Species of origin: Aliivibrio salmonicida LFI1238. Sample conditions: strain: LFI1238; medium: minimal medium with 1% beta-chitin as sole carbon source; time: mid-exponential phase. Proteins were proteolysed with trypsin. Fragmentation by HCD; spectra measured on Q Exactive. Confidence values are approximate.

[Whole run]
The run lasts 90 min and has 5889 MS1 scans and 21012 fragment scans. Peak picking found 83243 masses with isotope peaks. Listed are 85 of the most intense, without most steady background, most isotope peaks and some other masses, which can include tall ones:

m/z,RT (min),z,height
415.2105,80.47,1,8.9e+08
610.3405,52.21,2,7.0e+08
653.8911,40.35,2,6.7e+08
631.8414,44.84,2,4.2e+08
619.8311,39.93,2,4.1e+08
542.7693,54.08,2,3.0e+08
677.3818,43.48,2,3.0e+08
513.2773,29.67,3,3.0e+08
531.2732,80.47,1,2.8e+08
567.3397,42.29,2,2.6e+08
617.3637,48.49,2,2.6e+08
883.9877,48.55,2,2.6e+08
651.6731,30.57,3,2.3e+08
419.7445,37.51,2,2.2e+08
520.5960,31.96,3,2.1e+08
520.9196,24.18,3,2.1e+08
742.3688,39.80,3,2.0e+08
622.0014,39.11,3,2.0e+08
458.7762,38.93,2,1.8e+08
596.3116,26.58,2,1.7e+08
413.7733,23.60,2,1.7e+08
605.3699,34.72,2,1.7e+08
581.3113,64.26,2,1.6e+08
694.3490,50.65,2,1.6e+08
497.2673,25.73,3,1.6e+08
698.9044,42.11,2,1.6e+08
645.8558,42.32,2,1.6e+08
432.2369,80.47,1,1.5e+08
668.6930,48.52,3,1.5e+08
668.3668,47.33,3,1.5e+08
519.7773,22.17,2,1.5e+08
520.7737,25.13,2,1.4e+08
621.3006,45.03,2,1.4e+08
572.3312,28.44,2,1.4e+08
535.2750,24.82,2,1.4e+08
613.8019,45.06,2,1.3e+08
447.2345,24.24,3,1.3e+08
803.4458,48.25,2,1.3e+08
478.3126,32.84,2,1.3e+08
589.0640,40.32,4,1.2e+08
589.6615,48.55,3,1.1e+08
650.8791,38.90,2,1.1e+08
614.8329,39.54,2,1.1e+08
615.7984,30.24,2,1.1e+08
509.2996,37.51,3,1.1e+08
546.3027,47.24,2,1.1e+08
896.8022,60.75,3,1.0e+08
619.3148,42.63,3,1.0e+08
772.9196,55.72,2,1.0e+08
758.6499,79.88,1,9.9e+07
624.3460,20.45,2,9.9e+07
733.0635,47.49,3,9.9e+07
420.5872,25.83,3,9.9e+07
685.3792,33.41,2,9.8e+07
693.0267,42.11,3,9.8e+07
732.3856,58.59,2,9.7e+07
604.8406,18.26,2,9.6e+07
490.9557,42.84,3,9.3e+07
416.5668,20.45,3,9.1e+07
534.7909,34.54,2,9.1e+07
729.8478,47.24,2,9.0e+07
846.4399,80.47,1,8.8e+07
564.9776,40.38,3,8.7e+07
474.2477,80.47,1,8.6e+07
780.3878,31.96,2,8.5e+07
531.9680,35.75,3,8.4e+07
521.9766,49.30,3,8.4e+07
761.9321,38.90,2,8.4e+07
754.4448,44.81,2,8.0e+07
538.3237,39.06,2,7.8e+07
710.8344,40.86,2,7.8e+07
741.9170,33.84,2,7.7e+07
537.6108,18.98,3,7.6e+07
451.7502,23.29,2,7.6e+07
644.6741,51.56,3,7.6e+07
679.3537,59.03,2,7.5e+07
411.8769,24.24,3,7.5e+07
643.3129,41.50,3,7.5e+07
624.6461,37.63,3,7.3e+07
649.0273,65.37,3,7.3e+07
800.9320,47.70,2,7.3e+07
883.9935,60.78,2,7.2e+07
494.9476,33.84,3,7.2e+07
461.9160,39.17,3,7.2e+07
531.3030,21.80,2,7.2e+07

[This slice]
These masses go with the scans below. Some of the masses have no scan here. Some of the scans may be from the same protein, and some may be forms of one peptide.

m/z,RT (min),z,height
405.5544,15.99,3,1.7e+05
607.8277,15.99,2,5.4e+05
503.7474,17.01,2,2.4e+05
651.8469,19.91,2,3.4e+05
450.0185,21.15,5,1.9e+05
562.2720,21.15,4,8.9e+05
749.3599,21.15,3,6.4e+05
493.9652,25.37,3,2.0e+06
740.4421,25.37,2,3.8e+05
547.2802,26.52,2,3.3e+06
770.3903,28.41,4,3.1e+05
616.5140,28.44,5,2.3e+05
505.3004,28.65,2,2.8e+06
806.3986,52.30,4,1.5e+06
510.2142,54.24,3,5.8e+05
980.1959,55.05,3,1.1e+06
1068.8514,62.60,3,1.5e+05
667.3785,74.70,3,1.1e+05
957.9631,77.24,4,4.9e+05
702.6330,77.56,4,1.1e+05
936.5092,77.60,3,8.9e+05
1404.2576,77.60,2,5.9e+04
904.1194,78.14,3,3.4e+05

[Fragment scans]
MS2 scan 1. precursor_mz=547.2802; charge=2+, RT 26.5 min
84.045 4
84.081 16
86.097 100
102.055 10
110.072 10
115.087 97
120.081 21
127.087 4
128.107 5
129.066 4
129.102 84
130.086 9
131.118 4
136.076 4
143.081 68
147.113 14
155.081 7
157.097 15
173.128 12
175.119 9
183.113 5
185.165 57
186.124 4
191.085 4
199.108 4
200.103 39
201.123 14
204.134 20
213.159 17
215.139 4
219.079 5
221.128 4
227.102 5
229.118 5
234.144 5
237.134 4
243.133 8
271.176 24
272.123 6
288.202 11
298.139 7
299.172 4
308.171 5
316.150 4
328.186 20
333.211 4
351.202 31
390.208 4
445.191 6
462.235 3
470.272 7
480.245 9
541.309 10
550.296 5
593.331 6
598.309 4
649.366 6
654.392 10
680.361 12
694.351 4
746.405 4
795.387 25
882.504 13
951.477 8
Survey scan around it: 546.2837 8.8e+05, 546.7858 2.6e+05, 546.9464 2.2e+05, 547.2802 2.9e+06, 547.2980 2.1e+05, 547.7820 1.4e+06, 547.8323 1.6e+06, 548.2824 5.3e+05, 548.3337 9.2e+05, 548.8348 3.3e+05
Shortlist:
- AAGVDSLEFGK, 99%
Identified fragments: imm. E-H2O (84.045) | imm. K-NH3 (84.081) | imm. L/I (86.097) | imm. E (102.055) | a2 (115.087) | imm. F (120.081) | int. AG (129.066) | y1-H2O (129.102) | y1-NH3 (130.086) | b2 (143.081) | y1 (147.113) | int. GV (157.097) | int. SL-CO (173.128) | int. SL-H2O (183.113) | y2-H2O (186.124) | b3 (200.103) | int. SL (201.123) | y2 (204.134) | int. LE-CO (215.139) | int. LE (243.133) | a4 (271.176) | int. GVD (272.123) | int. DSL-H2O (298.139) | b4 (299.172) | int. DSL (316.150) | y3 (351.202) | int. DSLE (445.191) | y4-H2O (462.235) | y4 (480.245) | y5 (593.331) | y6 (680.361) | y7 (795.387) | y9 (951.477)
Likely also present: VLDLIAHVSK (2+, m/z 547.83): b2 (213.159) | y2 (234.144) | b3 (328.186) | y3 (333.211) | y4 (470.272) | y5 (541.309) | y6 (654.392) | y8 (882.504)

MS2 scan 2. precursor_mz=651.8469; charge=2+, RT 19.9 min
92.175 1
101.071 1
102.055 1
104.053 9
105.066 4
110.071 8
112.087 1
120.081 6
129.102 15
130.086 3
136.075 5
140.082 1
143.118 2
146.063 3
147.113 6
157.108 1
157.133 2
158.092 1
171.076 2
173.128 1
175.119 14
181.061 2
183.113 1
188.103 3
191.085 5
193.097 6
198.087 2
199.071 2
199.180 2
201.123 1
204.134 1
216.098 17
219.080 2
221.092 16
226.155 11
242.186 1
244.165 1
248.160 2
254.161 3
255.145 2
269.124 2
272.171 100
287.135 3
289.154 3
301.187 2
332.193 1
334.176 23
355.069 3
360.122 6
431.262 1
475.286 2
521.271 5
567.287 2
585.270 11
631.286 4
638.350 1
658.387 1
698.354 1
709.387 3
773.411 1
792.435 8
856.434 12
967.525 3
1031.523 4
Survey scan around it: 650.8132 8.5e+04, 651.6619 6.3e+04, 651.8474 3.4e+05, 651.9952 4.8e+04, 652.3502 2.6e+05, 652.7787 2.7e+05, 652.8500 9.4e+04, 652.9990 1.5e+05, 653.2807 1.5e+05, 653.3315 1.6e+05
Shortlist:
- GYIIPKPM(ox)DPR, 99%
Identified fragments: imm. M (104.053) | imm. R-NH3 (112.087) | imm. Y (136.075) | y1-H2O (157.108) | y1-NH3 (158.092) | y1 (175.119) | a2 (193.097) | b2 (221.092) | int. PK (226.155) | y2-H2O (254.161) | y2-NH3 (255.145) | y2 (272.171) | b3 (334.176) | int. PM(ox)D (360.122) | y5-CH4SO (567.287) | int. PKPM(ox)D (585.270) | y5 (631.286) | y7-CH4SO (792.435) | y7 (856.434) | b9-CH4SO (967.525) | b9 (1031.523)
Likely also present: NTAIEDGGIGQVK (2+, m/z 651.34): y1 (147.113) | b2 (216.098) | b3 (287.135) | y4 (431.262) | y7 (658.387) | y8 (773.411)

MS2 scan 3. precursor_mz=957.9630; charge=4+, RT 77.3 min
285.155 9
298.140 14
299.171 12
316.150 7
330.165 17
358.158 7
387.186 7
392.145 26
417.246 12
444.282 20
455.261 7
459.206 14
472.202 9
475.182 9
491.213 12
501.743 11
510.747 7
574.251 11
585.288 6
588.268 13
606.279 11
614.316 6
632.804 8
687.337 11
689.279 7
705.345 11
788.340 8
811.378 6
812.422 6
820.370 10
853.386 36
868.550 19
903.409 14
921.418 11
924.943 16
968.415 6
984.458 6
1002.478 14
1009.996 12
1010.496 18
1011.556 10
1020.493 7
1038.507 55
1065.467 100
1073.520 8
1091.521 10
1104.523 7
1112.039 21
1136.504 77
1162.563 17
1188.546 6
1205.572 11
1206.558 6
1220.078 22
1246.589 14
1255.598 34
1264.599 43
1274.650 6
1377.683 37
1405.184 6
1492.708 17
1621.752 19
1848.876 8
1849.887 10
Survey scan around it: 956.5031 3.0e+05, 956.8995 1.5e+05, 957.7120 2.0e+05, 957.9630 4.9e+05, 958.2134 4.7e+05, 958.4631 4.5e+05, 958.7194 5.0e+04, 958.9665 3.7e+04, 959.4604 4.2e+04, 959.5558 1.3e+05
Shortlist:
- TIDEFVDTVANIADTFGGINLEDIKAPDC(cam)FEIER via the M+1 peak, 85%
- TIDEFVDTVAN(deam)IADTFGGINLEDIKAPDC(cam)FEIER, 15%
The 1 Da shift has two readings: isotope or deamidation.
Identified fragments (first sequence): int. VAN (285.155) | int. VDT-H2O (298.140) | int. ANI (299.171) | int. VDT (316.150) | b3 (330.165) | int. IDE (358.158) | int. DTVA (387.186) | int. DEF (392.145) | y3 (417.246) | b4 (459.206) | int. NLED (472.202) | int. DEFV (491.213) | b5-H2O (588.268) | b5 (606.279) | y10++ (632.804) | b6-H2O (687.337) | b6 (705.345) | y13++ (811.378) | b7 (820.370) | y6 (853.386) | b8-H2O (903.409) | b8 (921.418) | y15++ (924.943) | y7 (968.415) | b9-H2O (1002.478) | y17++ (1009.996) | y17++ M+1 (1010.496) | b9 (1020.493) | y18++ (1038.507) | y8 (1065.467) | b10-H2O (1073.520) | b10 (1091.521) | y19++ (1112.039) | y9 (1136.504) | y20++ (1162.563) | b11-NH3 (1188.546) | b11 (1205.572) | y21++ (1220.078) | y10-H2O (1246.589) | y22++ (1255.598) | y10 (1264.599) | y11 (1377.683) | y12 (1492.708) | y13 (1621.752) | y15 (1848.876) | y15 M+1 (1849.887)

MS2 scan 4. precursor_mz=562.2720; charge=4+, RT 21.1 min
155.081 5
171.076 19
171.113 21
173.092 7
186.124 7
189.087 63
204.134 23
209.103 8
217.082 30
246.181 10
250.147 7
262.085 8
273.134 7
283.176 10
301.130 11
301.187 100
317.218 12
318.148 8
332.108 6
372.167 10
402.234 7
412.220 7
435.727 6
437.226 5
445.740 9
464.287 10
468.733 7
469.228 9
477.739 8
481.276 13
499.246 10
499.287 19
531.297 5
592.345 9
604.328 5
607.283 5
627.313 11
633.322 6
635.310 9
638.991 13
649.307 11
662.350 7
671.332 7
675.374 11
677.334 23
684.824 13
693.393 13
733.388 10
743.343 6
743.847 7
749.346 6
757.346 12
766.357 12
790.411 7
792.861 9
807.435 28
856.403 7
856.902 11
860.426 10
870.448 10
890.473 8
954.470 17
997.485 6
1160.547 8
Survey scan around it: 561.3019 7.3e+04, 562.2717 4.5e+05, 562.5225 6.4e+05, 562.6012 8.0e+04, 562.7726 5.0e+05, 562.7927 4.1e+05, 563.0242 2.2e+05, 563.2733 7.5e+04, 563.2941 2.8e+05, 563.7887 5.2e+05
Shortlist:
- SEDFREQALHYHAYPTPGK, 99%
Identified fragments: int. PG (155.081) | y2-H2O (186.124) | a2 (189.087) | y2 (204.134) | int. HA (209.103) | b2 (217.082) | y5++ (250.147) | int. HY-CO (273.134) | y3-H2O (283.176) | int. HY (301.130) | y3 (301.187) | b3 (332.108) | int. YHA (372.167) | y4 (402.234) | y8++ (435.727) | y5-H2O (481.276) | y5 (499.287) | b10++ (607.283) | y11-H2O++ (633.322) | y16+++ (638.991) | y6 (662.350) | y17+++ (677.334) | y7 (733.388) | b12++ (757.346) | b13++ (792.861) | y8 (870.448)

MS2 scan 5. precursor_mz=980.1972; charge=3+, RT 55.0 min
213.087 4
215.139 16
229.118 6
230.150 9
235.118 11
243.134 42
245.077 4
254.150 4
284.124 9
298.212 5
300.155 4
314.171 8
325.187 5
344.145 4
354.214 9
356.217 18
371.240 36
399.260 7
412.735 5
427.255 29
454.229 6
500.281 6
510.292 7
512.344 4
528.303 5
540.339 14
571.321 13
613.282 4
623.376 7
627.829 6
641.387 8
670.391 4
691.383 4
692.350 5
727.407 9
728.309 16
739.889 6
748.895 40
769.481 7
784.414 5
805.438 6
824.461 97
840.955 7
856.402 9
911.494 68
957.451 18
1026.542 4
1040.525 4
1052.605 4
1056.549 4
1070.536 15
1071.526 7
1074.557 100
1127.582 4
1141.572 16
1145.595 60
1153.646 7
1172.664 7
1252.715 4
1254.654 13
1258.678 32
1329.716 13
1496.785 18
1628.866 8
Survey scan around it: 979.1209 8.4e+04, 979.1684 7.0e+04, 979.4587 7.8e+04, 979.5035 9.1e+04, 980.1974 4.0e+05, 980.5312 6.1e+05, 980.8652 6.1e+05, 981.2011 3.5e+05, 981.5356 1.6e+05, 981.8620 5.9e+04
Shortlist:
- IEIALTKPADTVEDLALAYSPGVAEPVR, 99%
Identified fragments: a2 (215.139) | int. VE (229.118) | int. TK (230.150) | b2 (243.134) | int. ED (245.077) | int. PGV (254.150) | int. PAD (284.124) | int. IAL (298.212) | int. DLA (300.155) | int. EIA (314.171) | int. PGVA (325.187) | int. VED (344.145) | y3-NH3 (354.214) | b3 (356.217) | y3 (371.240) | a4 (399.260) | y8++ (412.735) | b4 (427.255) | int. PGVAE (454.229) | y4 (500.281) | a5 (512.344) | b5 (540.339) | y5 (571.321) | int. PADTVE (613.282) | b6-H2O (623.376) | b6 (641.387) | y6 (670.391) | b13++ (691.383) | y7 (727.407) | b14-H2O++ (739.889) | b14++ (748.895) | b7 (769.481) | b15++ (805.438) | y8 (824.461) | b16++ (840.955) | y9 (911.494) | b10 (1052.605) | y10-H2O (1056.549) | y10 (1074.557) | y11-H2O (1127.582) | y11 (1145.595) | b11 (1153.646) | b12 (1252.715) | y12 (1258.678) | y13 (1329.716) | b14 (1496.785)

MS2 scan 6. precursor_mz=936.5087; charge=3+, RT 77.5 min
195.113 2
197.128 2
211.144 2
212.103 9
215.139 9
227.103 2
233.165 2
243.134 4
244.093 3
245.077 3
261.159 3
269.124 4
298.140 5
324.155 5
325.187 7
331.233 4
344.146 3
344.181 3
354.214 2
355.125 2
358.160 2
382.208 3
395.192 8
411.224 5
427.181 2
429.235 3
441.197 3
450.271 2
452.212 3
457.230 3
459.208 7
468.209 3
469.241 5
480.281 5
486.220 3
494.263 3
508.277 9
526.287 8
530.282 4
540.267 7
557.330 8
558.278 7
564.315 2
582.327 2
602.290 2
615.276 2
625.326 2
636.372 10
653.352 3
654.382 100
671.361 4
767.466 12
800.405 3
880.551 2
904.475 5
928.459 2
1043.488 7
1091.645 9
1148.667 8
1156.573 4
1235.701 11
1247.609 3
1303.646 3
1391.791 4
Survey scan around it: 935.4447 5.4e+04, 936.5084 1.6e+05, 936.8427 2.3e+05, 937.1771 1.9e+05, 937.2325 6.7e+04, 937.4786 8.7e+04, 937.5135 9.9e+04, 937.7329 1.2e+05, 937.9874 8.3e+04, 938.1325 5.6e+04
Shortlist:
- TLEDVIEGADLFLGVSGPNLLPPEALK, 99%
Identified fragments: int. PP (195.113) | b2-H2O (197.128) | int. LP (211.144) | int. PN (212.103) | b2 (215.139) | int. PE (227.103) | int. LF-CO (233.165) | int. LE (243.134) | int. GAD (244.093) | int. ED (245.077) | int. LF (261.159) | int. GPN (269.124) | int. PEA (298.140) | int. PPE (324.155) | int. PNL (325.187) | y3 (331.233) | int. EDV (344.146) | b3 (344.181) | int. LED (358.160) | int. GPNL (382.208) | int. PPEA (395.192) | int. PEAL (411.224) | b4-H2O (441.197) | int. LEDV (457.230) | b4 (459.208) | int. PPEAL (508.277) | a5 (530.282) | b5-H2O (540.267) | y5 (557.330) | b5 (558.278) | y6-H2O (636.372) | b6-H2O (653.352) | y6 (654.382) | b6 (671.361) | y7 (767.466) | b7 (800.405) | y8 (880.551) | b9 (928.459) | b10 (1043.488) | y10 (1091.645) | y11 (1148.667) | b11 (1156.573) | y12 (1235.701) | b12 (1303.646) | y14 (1391.791)

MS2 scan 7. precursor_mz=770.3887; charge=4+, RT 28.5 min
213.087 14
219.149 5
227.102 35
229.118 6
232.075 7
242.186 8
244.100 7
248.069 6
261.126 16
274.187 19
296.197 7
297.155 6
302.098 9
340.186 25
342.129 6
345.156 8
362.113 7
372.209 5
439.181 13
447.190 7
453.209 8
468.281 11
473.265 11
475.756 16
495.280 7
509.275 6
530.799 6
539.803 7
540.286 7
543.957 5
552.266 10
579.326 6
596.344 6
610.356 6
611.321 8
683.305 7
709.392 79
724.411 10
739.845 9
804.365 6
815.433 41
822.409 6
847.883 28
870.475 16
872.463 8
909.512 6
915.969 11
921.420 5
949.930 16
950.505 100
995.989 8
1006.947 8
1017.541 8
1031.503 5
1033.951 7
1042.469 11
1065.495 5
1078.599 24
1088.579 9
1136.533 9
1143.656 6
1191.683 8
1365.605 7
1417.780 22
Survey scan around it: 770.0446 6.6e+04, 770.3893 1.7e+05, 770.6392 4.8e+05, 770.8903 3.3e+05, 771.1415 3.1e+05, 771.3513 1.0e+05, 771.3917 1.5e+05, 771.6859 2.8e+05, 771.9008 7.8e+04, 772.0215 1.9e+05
Shortlist:
- LM(ox)ADKPVVFAC(cam)SNPDPEIKPELAHEVR, 99%
Identified fragments: int. PD (213.087) | int. PE (227.102) | int. AC(cam) (232.075) | int. IK (242.186) | int. C(cam)S (248.069) | b2 (261.126) | y2 (274.187) | int. PVV (296.197) | int. PEI (340.186) | int. DPE (342.129) | int. C(cam)SN (362.113) | int. PDPE (439.181) | b4 (447.190) | int. PEIK (468.281) | y12+++ (473.265) | y8++ (475.756) | b9++ (509.275) | y9-H2O++ (530.799) | y9++ (539.803) | y4 (540.286) | y14+++ (543.957) | int. PDPEI (552.266) | y10++ (596.344) | y5 (611.321) | y12++ (709.392) | y6 (724.411) | y14++ (815.433) | b8 (870.475) | y16++ (915.969) | y8 (950.505) | y17++ (995.989) | b9 (1017.541) | y18++ (1031.503) | y9 (1078.599) | b10 (1088.579) | y10 (1191.683) | y12 (1417.780)
Likely also present: EVANGFSELNDAQDQDERFK (3+, m/z 771.35): b2 (229.118) | y4 (579.326) | y6 (822.409) | y8 (1065.495) | y9 (1136.533) | y11 (1365.605)

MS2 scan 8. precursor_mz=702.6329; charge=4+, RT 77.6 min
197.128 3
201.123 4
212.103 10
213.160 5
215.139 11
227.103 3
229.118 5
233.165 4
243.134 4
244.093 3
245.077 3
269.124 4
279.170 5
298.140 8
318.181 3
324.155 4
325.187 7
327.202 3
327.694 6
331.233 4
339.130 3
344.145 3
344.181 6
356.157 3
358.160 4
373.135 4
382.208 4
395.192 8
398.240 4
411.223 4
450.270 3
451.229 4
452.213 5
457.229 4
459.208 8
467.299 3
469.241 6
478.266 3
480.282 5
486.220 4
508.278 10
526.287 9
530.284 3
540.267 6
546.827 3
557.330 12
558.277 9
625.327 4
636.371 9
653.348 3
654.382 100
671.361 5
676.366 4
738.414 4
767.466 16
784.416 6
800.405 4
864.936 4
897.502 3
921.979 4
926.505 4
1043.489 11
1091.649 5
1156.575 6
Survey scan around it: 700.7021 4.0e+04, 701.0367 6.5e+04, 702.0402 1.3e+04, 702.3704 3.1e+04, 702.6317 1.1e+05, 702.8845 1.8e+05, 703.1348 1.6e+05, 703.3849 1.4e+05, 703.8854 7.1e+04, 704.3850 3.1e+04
Same neutral mass as scan 6, at another charge and at about the same time. Recurring here: that scan's b7, b10, b11, y3, y5, y6, y7 and y10.
Shortlist:
- TLEDVIEGADLFLGVSGPNLLPPEALK, 99%
Identified fragments: b2-H2O (197.128) | int. DL-CO (201.123) | int. PN (212.103) | int. VI (213.160) | b2 (215.139) | int. PE (227.103) | int. DL (229.118) | int. LE (243.134) | int. GAD (244.093) | int. ED (245.077) | int. GPN (269.124) | y5++ (279.170) | int. PEA (298.140) | int. FLG (318.181) | int. PPE (324.155) | int. PNL (325.187) | y6++ (327.694) | y3 (331.233) | int. EDV (344.145) | b3 (344.181) | int. SGPN (356.157) | int. LED (358.160) | int. EGAD (373.135) | int. GPNL (382.208) | int. PPEA (395.192) | int. PEAL (411.223) | int. LEDV (457.229) | b4 (459.208) | int. PPEAL (508.278) | a5 (530.284) | b5-H2O (540.267) | y5 (557.330) | b5 (558.277) | y6-H2O (636.371) | b6-H2O (653.348) | y6 (654.382) | b6 (671.361) | y7 (767.466) | b7 (800.405) | b10 (1043.489) | y10 (1091.649) | b11 (1156.575)

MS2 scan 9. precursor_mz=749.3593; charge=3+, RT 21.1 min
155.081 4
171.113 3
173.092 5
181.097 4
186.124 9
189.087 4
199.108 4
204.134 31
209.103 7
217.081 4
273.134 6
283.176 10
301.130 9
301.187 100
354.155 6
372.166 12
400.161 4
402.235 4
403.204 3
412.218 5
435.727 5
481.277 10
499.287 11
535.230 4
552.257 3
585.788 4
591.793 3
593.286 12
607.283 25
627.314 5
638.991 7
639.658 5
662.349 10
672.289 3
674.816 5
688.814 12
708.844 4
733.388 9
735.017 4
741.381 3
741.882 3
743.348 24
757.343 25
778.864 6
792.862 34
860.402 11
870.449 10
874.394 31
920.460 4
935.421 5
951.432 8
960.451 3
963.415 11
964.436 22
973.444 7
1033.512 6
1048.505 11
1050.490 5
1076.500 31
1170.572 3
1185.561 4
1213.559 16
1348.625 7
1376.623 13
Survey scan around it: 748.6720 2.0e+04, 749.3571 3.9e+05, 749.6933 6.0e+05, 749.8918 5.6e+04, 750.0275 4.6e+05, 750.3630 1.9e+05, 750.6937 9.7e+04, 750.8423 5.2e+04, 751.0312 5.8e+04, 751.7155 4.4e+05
The same neutral mass as scan 4, in a different charge state and at about the same time. Shared peaks include scan 4's y3, y4, y5, y6, y7, y8, y8++ and y16+++.
Shortlist:
- SEDFREQALHYHAYPTPGK, 99%
Identified fragments: int. PG (155.081) | int. PT-CO (171.113) | int. PT-H2O (181.097) | y2-H2O (186.124) | a2 (189.087) | int. PT (199.108) | y2 (204.134) | int. HA (209.103) | b2 (217.081) | int. HY-CO (273.134) | y3-H2O (283.176) | int. HY (301.130) | y3 (301.187) | int. YHA (372.166) | y4 (402.235) | y8++ (435.727) | y5-H2O (481.277) | y5 (499.287) | int. YHAY (535.230) | y10++ (585.788) | b10++ (607.283) | y16+++ (638.991) | y6 (662.349) | b11++ (688.814) | y7 (733.388) | y13++ (741.882) | parent-H2O+++ (743.348) | b12++ (757.343) | b13++ (792.862) | y8 (870.449) | b14++ (874.394) | a8 (935.421) | b8 (963.415) | b16-H2O++ (964.436) | b16++ (973.444) | y9 (1033.512) | a9 (1048.505) | b18++ (1050.490) | b9 (1076.500) | y10 (1170.572) | a10 (1185.561) | b10 (1213.559) | a11 (1348.625) | b11 (1376.623)

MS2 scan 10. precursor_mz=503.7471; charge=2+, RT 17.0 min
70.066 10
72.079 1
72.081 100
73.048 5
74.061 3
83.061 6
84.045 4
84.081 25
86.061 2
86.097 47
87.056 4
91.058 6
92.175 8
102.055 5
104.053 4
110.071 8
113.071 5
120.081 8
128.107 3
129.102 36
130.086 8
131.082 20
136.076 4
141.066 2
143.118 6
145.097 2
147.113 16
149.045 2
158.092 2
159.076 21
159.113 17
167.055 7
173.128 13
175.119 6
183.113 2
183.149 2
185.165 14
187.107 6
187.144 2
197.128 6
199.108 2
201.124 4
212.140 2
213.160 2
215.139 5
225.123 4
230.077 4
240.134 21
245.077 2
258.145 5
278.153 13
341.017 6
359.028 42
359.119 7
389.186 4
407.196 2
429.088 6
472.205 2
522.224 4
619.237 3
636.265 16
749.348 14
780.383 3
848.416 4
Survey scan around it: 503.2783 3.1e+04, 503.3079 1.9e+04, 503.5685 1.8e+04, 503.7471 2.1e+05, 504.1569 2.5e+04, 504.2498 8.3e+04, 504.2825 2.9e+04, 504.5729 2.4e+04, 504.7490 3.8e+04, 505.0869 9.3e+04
Shortlist:
- ASVINDEMK, 99%
Identified fragments: imm. V (72.081) | imm. E-H2O (84.045) | imm. K-NH3 (84.081) | imm. L/I (86.097) | imm. N (87.056) | imm. E (102.055) | imm. M (104.053) | y1-H2O (129.102) | y1-NH3 (130.086) | a2 (131.082) | b2-H2O (141.066) | y1 (147.113) | b2 (159.076) | int. SV-CO (159.113) | int. VI-CO (185.165) | int. SV (187.107) | int. VI (213.160) | int. ND (230.077) | b3-H2O (240.134) | int. DE (245.077) | b3 (258.145) | y2 (278.153) | int. NDE (359.119) | y3-H2O (389.186) | y3 (407.196) | int. INDE (472.205) | y4 (522.224) | y5-NH3 (619.237) | y5 (636.265) | y6 (749.348) | y7 (848.416)

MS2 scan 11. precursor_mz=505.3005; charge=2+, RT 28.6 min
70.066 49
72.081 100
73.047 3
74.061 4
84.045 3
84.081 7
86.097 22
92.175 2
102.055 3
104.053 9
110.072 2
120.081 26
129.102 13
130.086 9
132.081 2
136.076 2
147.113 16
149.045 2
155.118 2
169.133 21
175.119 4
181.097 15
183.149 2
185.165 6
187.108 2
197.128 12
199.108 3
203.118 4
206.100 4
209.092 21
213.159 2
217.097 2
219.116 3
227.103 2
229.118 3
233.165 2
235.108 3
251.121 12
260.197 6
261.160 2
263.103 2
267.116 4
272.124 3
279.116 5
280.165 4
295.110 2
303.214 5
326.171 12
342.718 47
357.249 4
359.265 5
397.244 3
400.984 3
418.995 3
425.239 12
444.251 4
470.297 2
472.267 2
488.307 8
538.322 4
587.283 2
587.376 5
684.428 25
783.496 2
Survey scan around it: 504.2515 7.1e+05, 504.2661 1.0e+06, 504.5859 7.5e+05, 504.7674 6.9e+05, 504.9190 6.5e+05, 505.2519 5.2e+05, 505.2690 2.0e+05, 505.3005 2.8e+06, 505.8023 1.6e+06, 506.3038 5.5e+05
Shortlist:
- EPVPVEVLK, 99%
Identified fragments: imm. P (70.066) | imm. V (72.081) | imm. E-H2O (84.045) | imm. K-NH3 (84.081) | imm. L/I (86.097) | a1 (102.055) | y1-H2O (129.102) | y1-NH3 (130.086) | y1 (147.113) | int. PV-CO (169.133) | int. VL-CO (185.165) | int. PV (197.128) | a2 (199.108) | b2-H2O (209.092) | int. VL (213.159) | b2 (227.103) | int. VE (229.118) | y2 (260.197) | b3 (326.171) | y6++ (342.718) | y3 (359.265) | int. VPVE (425.239) | y4-H2O (470.297) | y4 (488.307) | int. PVEVL (538.322) | y5 (587.376) | y6 (684.428) | y7 (783.496)

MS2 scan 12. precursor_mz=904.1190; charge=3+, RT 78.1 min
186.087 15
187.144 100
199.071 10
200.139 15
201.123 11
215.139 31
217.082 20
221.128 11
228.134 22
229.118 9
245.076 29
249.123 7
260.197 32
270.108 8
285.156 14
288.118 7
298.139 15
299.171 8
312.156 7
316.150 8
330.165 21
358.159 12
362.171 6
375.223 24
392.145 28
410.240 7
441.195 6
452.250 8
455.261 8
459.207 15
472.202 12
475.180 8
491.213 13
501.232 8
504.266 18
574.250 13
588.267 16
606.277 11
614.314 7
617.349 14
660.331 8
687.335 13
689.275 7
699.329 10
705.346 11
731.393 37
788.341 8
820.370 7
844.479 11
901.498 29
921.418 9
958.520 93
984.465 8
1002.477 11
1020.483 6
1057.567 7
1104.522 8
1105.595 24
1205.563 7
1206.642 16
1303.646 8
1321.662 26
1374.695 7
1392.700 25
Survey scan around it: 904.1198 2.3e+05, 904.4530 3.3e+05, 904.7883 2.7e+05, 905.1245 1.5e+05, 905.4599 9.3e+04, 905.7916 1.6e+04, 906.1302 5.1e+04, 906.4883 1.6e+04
Shortlist:
- TIDEFVDTVANIADTFGGINLEDIK, 99%
Identified fragments: int. AN (186.087) | a2 (187.144) | int. DT-H2O (199.071) | int. NI-CO (200.139) | int. TV (201.123) | b2 (215.139) | int. DT (217.082) | int. TF-CO (221.128) | int. NI (228.134) | int. ID (229.118) | int. DE (245.076) | int. TF (249.123) | y2 (260.197) | int. ADT-H2O (270.108) | int. VAN (285.156) | int. ADT (288.118) | int. VDT-H2O (298.139) | int. ANI (299.171) | b3-H2O (312.156) | int. VDT (316.150) | b3 (330.165) | int. IDE (358.159) | int. FVD (362.171) | y3 (375.223) | int. DEF (392.145) | b4-H2O (441.195) | b4 (459.207) | int. NLED (472.202) | int. DEFV (491.213) | y4 (504.266) | b5-H2O (588.267) | b5 (606.277) | y5 (617.349) | b6-H2O (687.335) | b6 (705.346) | y6 (731.393) | b7 (820.370) | y7 (844.479) | y8 (901.498) | b8 (921.418) | y9 (958.520) | b9-H2O (1002.477) | b9 (1020.483) | y10 (1105.595) | b11 (1205.563) | y11 (1206.642) | y12-H2O (1303.646) | y12 (1321.662) | y13-H2O (1374.695) | y13 (1392.700)

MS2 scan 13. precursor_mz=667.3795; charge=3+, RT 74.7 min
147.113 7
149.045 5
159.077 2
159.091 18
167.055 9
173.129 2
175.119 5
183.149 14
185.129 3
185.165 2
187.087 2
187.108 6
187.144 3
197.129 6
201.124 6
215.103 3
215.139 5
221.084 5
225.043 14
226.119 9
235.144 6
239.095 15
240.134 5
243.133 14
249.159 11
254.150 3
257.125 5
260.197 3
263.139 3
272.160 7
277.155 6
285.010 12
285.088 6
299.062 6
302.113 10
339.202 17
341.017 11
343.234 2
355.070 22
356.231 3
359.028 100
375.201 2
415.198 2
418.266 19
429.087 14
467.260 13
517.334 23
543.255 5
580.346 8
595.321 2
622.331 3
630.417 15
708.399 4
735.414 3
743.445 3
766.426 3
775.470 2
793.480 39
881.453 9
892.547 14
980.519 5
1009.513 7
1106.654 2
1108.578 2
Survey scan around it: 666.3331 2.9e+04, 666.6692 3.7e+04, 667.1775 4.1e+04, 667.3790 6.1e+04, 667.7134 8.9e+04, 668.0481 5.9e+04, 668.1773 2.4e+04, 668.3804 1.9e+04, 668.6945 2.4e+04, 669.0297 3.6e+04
Shortlist:
- GAPIQQLWDVVYIVGTLK, 99%
Identified fragments: y1 (147.113) | imm. W (159.091) | y4-NH3++ (201.124) | b3 (226.119) | int. GTL-H2O (254.150) | y2 (260.197) | int. GTL (272.160) | b4 (339.202) | y3-H2O (343.234) | int. LWD (415.198) | y4 (418.266) | b5 (467.260) | y5 (517.334) | int. QLWD (543.255) | int. PIQQL (580.346) | b6 (595.321) | y6 (630.417) | b7 (708.399) | int. PIQQLW (766.426) | y7-H2O (775.470) | y7 (793.480) | y8 (892.547) | b9 (1009.513) | y10 (1106.654) | b10 (1108.578)

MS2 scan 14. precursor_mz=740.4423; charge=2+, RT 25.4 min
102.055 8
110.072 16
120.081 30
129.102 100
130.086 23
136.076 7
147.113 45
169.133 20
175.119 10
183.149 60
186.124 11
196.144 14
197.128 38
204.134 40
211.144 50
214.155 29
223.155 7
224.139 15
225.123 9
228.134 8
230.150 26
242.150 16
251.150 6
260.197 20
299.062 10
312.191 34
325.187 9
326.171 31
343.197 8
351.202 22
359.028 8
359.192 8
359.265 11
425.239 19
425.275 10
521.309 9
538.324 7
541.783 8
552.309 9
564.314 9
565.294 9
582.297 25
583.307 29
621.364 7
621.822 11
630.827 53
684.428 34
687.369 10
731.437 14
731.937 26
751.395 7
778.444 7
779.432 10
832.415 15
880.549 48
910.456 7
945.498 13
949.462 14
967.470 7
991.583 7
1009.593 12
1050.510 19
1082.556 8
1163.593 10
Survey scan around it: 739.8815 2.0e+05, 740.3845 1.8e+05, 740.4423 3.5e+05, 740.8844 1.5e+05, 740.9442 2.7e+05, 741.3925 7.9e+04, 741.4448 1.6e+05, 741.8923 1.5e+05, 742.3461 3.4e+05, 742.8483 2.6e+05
Against scan 11, this peptide measures about 470.28 Da heavier. The peaks in common include that scan's y1, y2, y3 and y6.
Shortlist:
- QLTKEPVPVEVLK, 99%
Identified fragments: imm. E (102.055) | y1-H2O (129.102) | y1-NH3 (130.086) | y1 (147.113) | a2 (214.155) | b2-H2O (224.139) | b2-NH3 (225.123) | b2 (242.150) | y2 (260.197) | b3-H2O (325.187) | b3-NH3 (326.171) | b3 (343.197) | int. TKE (359.192) | y3 (359.265) | int. VPVE (425.239) | int. PVEVL (538.324) | b10-H2O++ (552.309) | b5-NH3 (583.307) | int. PVPVEV (621.364) | y6 (684.428) | parent-H2O++ (731.437) | b7-H2O (778.444) | b7-NH3 (779.432) | y8 (880.549) | y9-H2O (991.583) | y9 (1009.593)

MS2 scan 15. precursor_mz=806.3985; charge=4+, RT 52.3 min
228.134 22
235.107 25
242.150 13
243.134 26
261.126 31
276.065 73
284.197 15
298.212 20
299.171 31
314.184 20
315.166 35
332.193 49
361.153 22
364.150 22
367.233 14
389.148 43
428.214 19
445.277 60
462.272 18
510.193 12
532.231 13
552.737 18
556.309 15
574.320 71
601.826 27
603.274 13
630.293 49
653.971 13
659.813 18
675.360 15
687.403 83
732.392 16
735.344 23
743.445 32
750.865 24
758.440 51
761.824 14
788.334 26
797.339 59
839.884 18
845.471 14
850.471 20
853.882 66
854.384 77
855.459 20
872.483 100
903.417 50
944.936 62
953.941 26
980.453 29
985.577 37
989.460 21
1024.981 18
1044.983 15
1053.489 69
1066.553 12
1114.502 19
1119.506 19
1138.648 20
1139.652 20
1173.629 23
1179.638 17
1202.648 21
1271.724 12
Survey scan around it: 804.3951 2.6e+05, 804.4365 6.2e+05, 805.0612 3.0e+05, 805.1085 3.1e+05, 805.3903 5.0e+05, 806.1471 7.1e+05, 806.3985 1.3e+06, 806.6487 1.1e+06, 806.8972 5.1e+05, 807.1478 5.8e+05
Shortlist:
- C(cam)DIPVFHDDQHGTAIVTAAGMLNAIELQGK via the M+1 peak, 99%
Identified fragments: int. LN (228.134) | int. LQ (242.150) | int. IE (243.134) | b2 (276.065) | int. AIV (284.197) | int. LNA (299.171) | y3-H2O (314.184) | y3-NH3 (315.166) | y3 (332.193) | a3 (361.153) | b3 (389.148) | int. NAIE (428.214) | y4 (445.277) | y5-H2O (556.309) | y5 (574.320) | y6 (687.403) | y7 (758.440) | b13++ (761.824) | b14-H2O++ (788.334) | b14++ (797.339) | y17++ (850.471) | b15++ (853.882) | b15++ M+1 (854.384) | y8-NH3 (855.459) | y8 (872.483) | b16++ (903.417) | b17-H2O++ (944.936) | b17++ (953.941) | b18-H2O++ (980.453) | b18++ (989.460) | b19++ (1024.981) | b20-NH3++ (1044.983) | b20++ (1053.489) | y11 (1173.629)

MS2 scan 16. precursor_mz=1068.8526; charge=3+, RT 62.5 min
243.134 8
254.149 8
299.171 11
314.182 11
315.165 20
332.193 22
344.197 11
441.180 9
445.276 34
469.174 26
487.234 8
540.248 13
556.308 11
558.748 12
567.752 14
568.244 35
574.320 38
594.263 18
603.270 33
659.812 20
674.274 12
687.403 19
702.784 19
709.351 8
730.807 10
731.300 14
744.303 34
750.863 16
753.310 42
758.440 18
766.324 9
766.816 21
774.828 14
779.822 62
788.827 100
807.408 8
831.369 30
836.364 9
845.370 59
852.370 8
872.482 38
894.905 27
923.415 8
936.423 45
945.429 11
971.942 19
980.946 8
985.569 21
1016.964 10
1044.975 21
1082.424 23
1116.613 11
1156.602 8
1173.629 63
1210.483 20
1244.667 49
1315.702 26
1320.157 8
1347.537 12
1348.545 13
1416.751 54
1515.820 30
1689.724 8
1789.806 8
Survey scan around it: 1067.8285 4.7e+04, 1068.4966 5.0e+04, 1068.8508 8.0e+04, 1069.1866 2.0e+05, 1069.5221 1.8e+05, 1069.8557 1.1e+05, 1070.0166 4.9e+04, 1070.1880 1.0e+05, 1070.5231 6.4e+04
Shortlist:
- C(pyrocam)DIPVFHDDQHGTAIVTAAGMLNAIELQGK, 70%
Identified fragments: int. IE (243.134) | int. LNA (299.171) | y3-H2O (314.182) | y3-NH3 (315.165) | y3 (332.193) | int. PVF (344.197) | a4 (441.180) | y4 (445.276) | b4 (469.174) | a5 (540.248) | y5-H2O (556.308) | b5 (568.244) | y5 (574.320) | b11++ (674.274) | y6 (687.403) | b12++ (702.784) | b13-H2O++ (744.303) | b13++ (753.310) | y7 (758.440) | b14-H2O++ (779.822) | b14++ (788.827) | b15-H2O++ (836.364) | b15++ (845.370) | b7 (852.370) | y8 (872.482) | b16++ (894.905) | b17-H2O++ (936.423) | b17++ (945.429) | b18-H2O++ (971.942) | b18++ (980.946) | y9 (985.569) | b20++ (1044.975) | b9 (1082.424) | y10 (1116.613) | y11-NH3 (1156.602) | y11 (1173.629) | b10 (1210.483) | y12 (1244.667) | y13 (1315.702) | b11 (1347.537) | b11 M+1 (1348.545) | y14 (1416.751) | y15 (1515.820) | b15 (1689.724)

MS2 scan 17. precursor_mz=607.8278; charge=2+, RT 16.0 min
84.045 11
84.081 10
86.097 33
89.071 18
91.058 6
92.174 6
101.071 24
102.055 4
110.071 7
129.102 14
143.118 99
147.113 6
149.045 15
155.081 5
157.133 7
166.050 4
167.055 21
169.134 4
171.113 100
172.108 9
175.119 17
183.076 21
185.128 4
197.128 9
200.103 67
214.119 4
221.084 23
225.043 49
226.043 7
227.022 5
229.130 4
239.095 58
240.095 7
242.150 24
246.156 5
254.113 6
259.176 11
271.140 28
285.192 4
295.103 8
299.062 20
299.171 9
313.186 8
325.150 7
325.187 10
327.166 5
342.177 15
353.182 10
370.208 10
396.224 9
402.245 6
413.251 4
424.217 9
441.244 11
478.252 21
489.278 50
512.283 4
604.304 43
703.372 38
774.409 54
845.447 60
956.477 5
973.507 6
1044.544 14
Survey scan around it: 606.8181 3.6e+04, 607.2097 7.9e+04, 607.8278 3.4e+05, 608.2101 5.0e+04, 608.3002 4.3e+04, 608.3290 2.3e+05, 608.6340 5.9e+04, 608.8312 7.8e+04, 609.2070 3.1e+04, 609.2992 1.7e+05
Shortlist:
- AVAQAAVDSGVAR, 99%
Identified fragments: imm. Q-NH3 (84.045) | imm. Q (101.071) | a2 (143.118) | b2 (171.113) | int. AQ-CO (172.108) | y1 (175.119) | int. AQ (200.103) | y2-NH3 (229.130) | b3 (242.150) | y2 (246.156) | int. AQA (271.140) | int. VAQ (299.171) | int. AQAA (342.177) | b4-NH3 (353.182) | b4 (370.208) | y4 (402.245) | a5 (413.251) | b5-NH3 (424.217) | b5 (441.244) | y10-H2O++ (478.252) | y5 (489.278) | b6 (512.283) | y6 (604.304) | y7 (703.372) | y8 (774.409) | y9 (845.447) | y10-NH3 (956.477) | y10 (973.507) | y11 (1044.544)

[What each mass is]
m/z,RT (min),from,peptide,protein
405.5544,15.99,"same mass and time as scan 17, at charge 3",AVAQAAVDSGVAR,maeB
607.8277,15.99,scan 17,AVAQAAVDSGVAR,maeB
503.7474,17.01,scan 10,ASVINDEMK,maeB
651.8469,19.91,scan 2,GYIIPKPM(ox)DPR,maeB
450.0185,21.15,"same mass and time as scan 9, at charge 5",SEDFREQALHYHAYPTPGK,maeB
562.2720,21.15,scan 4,SEDFREQALHYHAYPTPGK,maeB
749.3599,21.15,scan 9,SEDFREQALHYHAYPTPGK,maeB
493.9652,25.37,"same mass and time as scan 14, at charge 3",QLTKEPVPVEVLK,maeB
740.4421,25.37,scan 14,QLTKEPVPVEVLK,maeB
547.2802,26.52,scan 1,AAGVDSLEFGK,maeB
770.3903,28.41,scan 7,LM(ox)ADKPVVFAC(cam)SNPDPEIKPELAHEVR,maeB
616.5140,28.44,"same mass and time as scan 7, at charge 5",LM(ox)ADKPVVFAC(cam)SNPDPEIKPELAHEVR,maeB
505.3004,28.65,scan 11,EPVPVEVLK,maeB
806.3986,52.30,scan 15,C(cam)DIPVFHDDQHGTAIVTAAGMLNAIELQGK via the M+1 peak,maeB
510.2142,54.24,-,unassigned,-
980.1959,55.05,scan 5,IEIALTKPADTVEDLALAYSPGVAEPVR,maeB
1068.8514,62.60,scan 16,C(pyrocam)DIPVFHDDQHGTAIVTAAGMLNAIELQGK (uncertain),"maeB, if the peptide is right"
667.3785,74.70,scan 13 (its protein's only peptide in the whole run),GAPIQQLWDVVYIVGTLK,Exported protein (B6ELP7) (rests on one peptide)
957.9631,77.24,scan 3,TIDEFVDTVANIADTFGGINLEDIKAPDC(cam)FEIER via the M+1 peak,maeB
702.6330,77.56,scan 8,TLEDVIEGADLFLGVSGPNLLPPEALK,maeB
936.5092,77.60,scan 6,TLEDVIEGADLFLGVSGPNLLPPEALK,maeB
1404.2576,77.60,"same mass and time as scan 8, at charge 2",TLEDVIEGADLFLGVSGPNLLPPEALK,maeB
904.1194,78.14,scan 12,TIDEFVDTVANIADTFGGINLEDIK,maeB

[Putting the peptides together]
- Scans 1, 2, 3, 4, 5, 6, 7, 8, 9, 10, 11, 12, 14, 15 and 17: 13 peptides of NADP-dependent malic enzyme (maeB, B6EMM5). These scans cover residues 2-48, 115-148, 154-183, 247-300, 334-342, 351-385 and 393-405 of its 415 residues. Scan 16 may belong here too.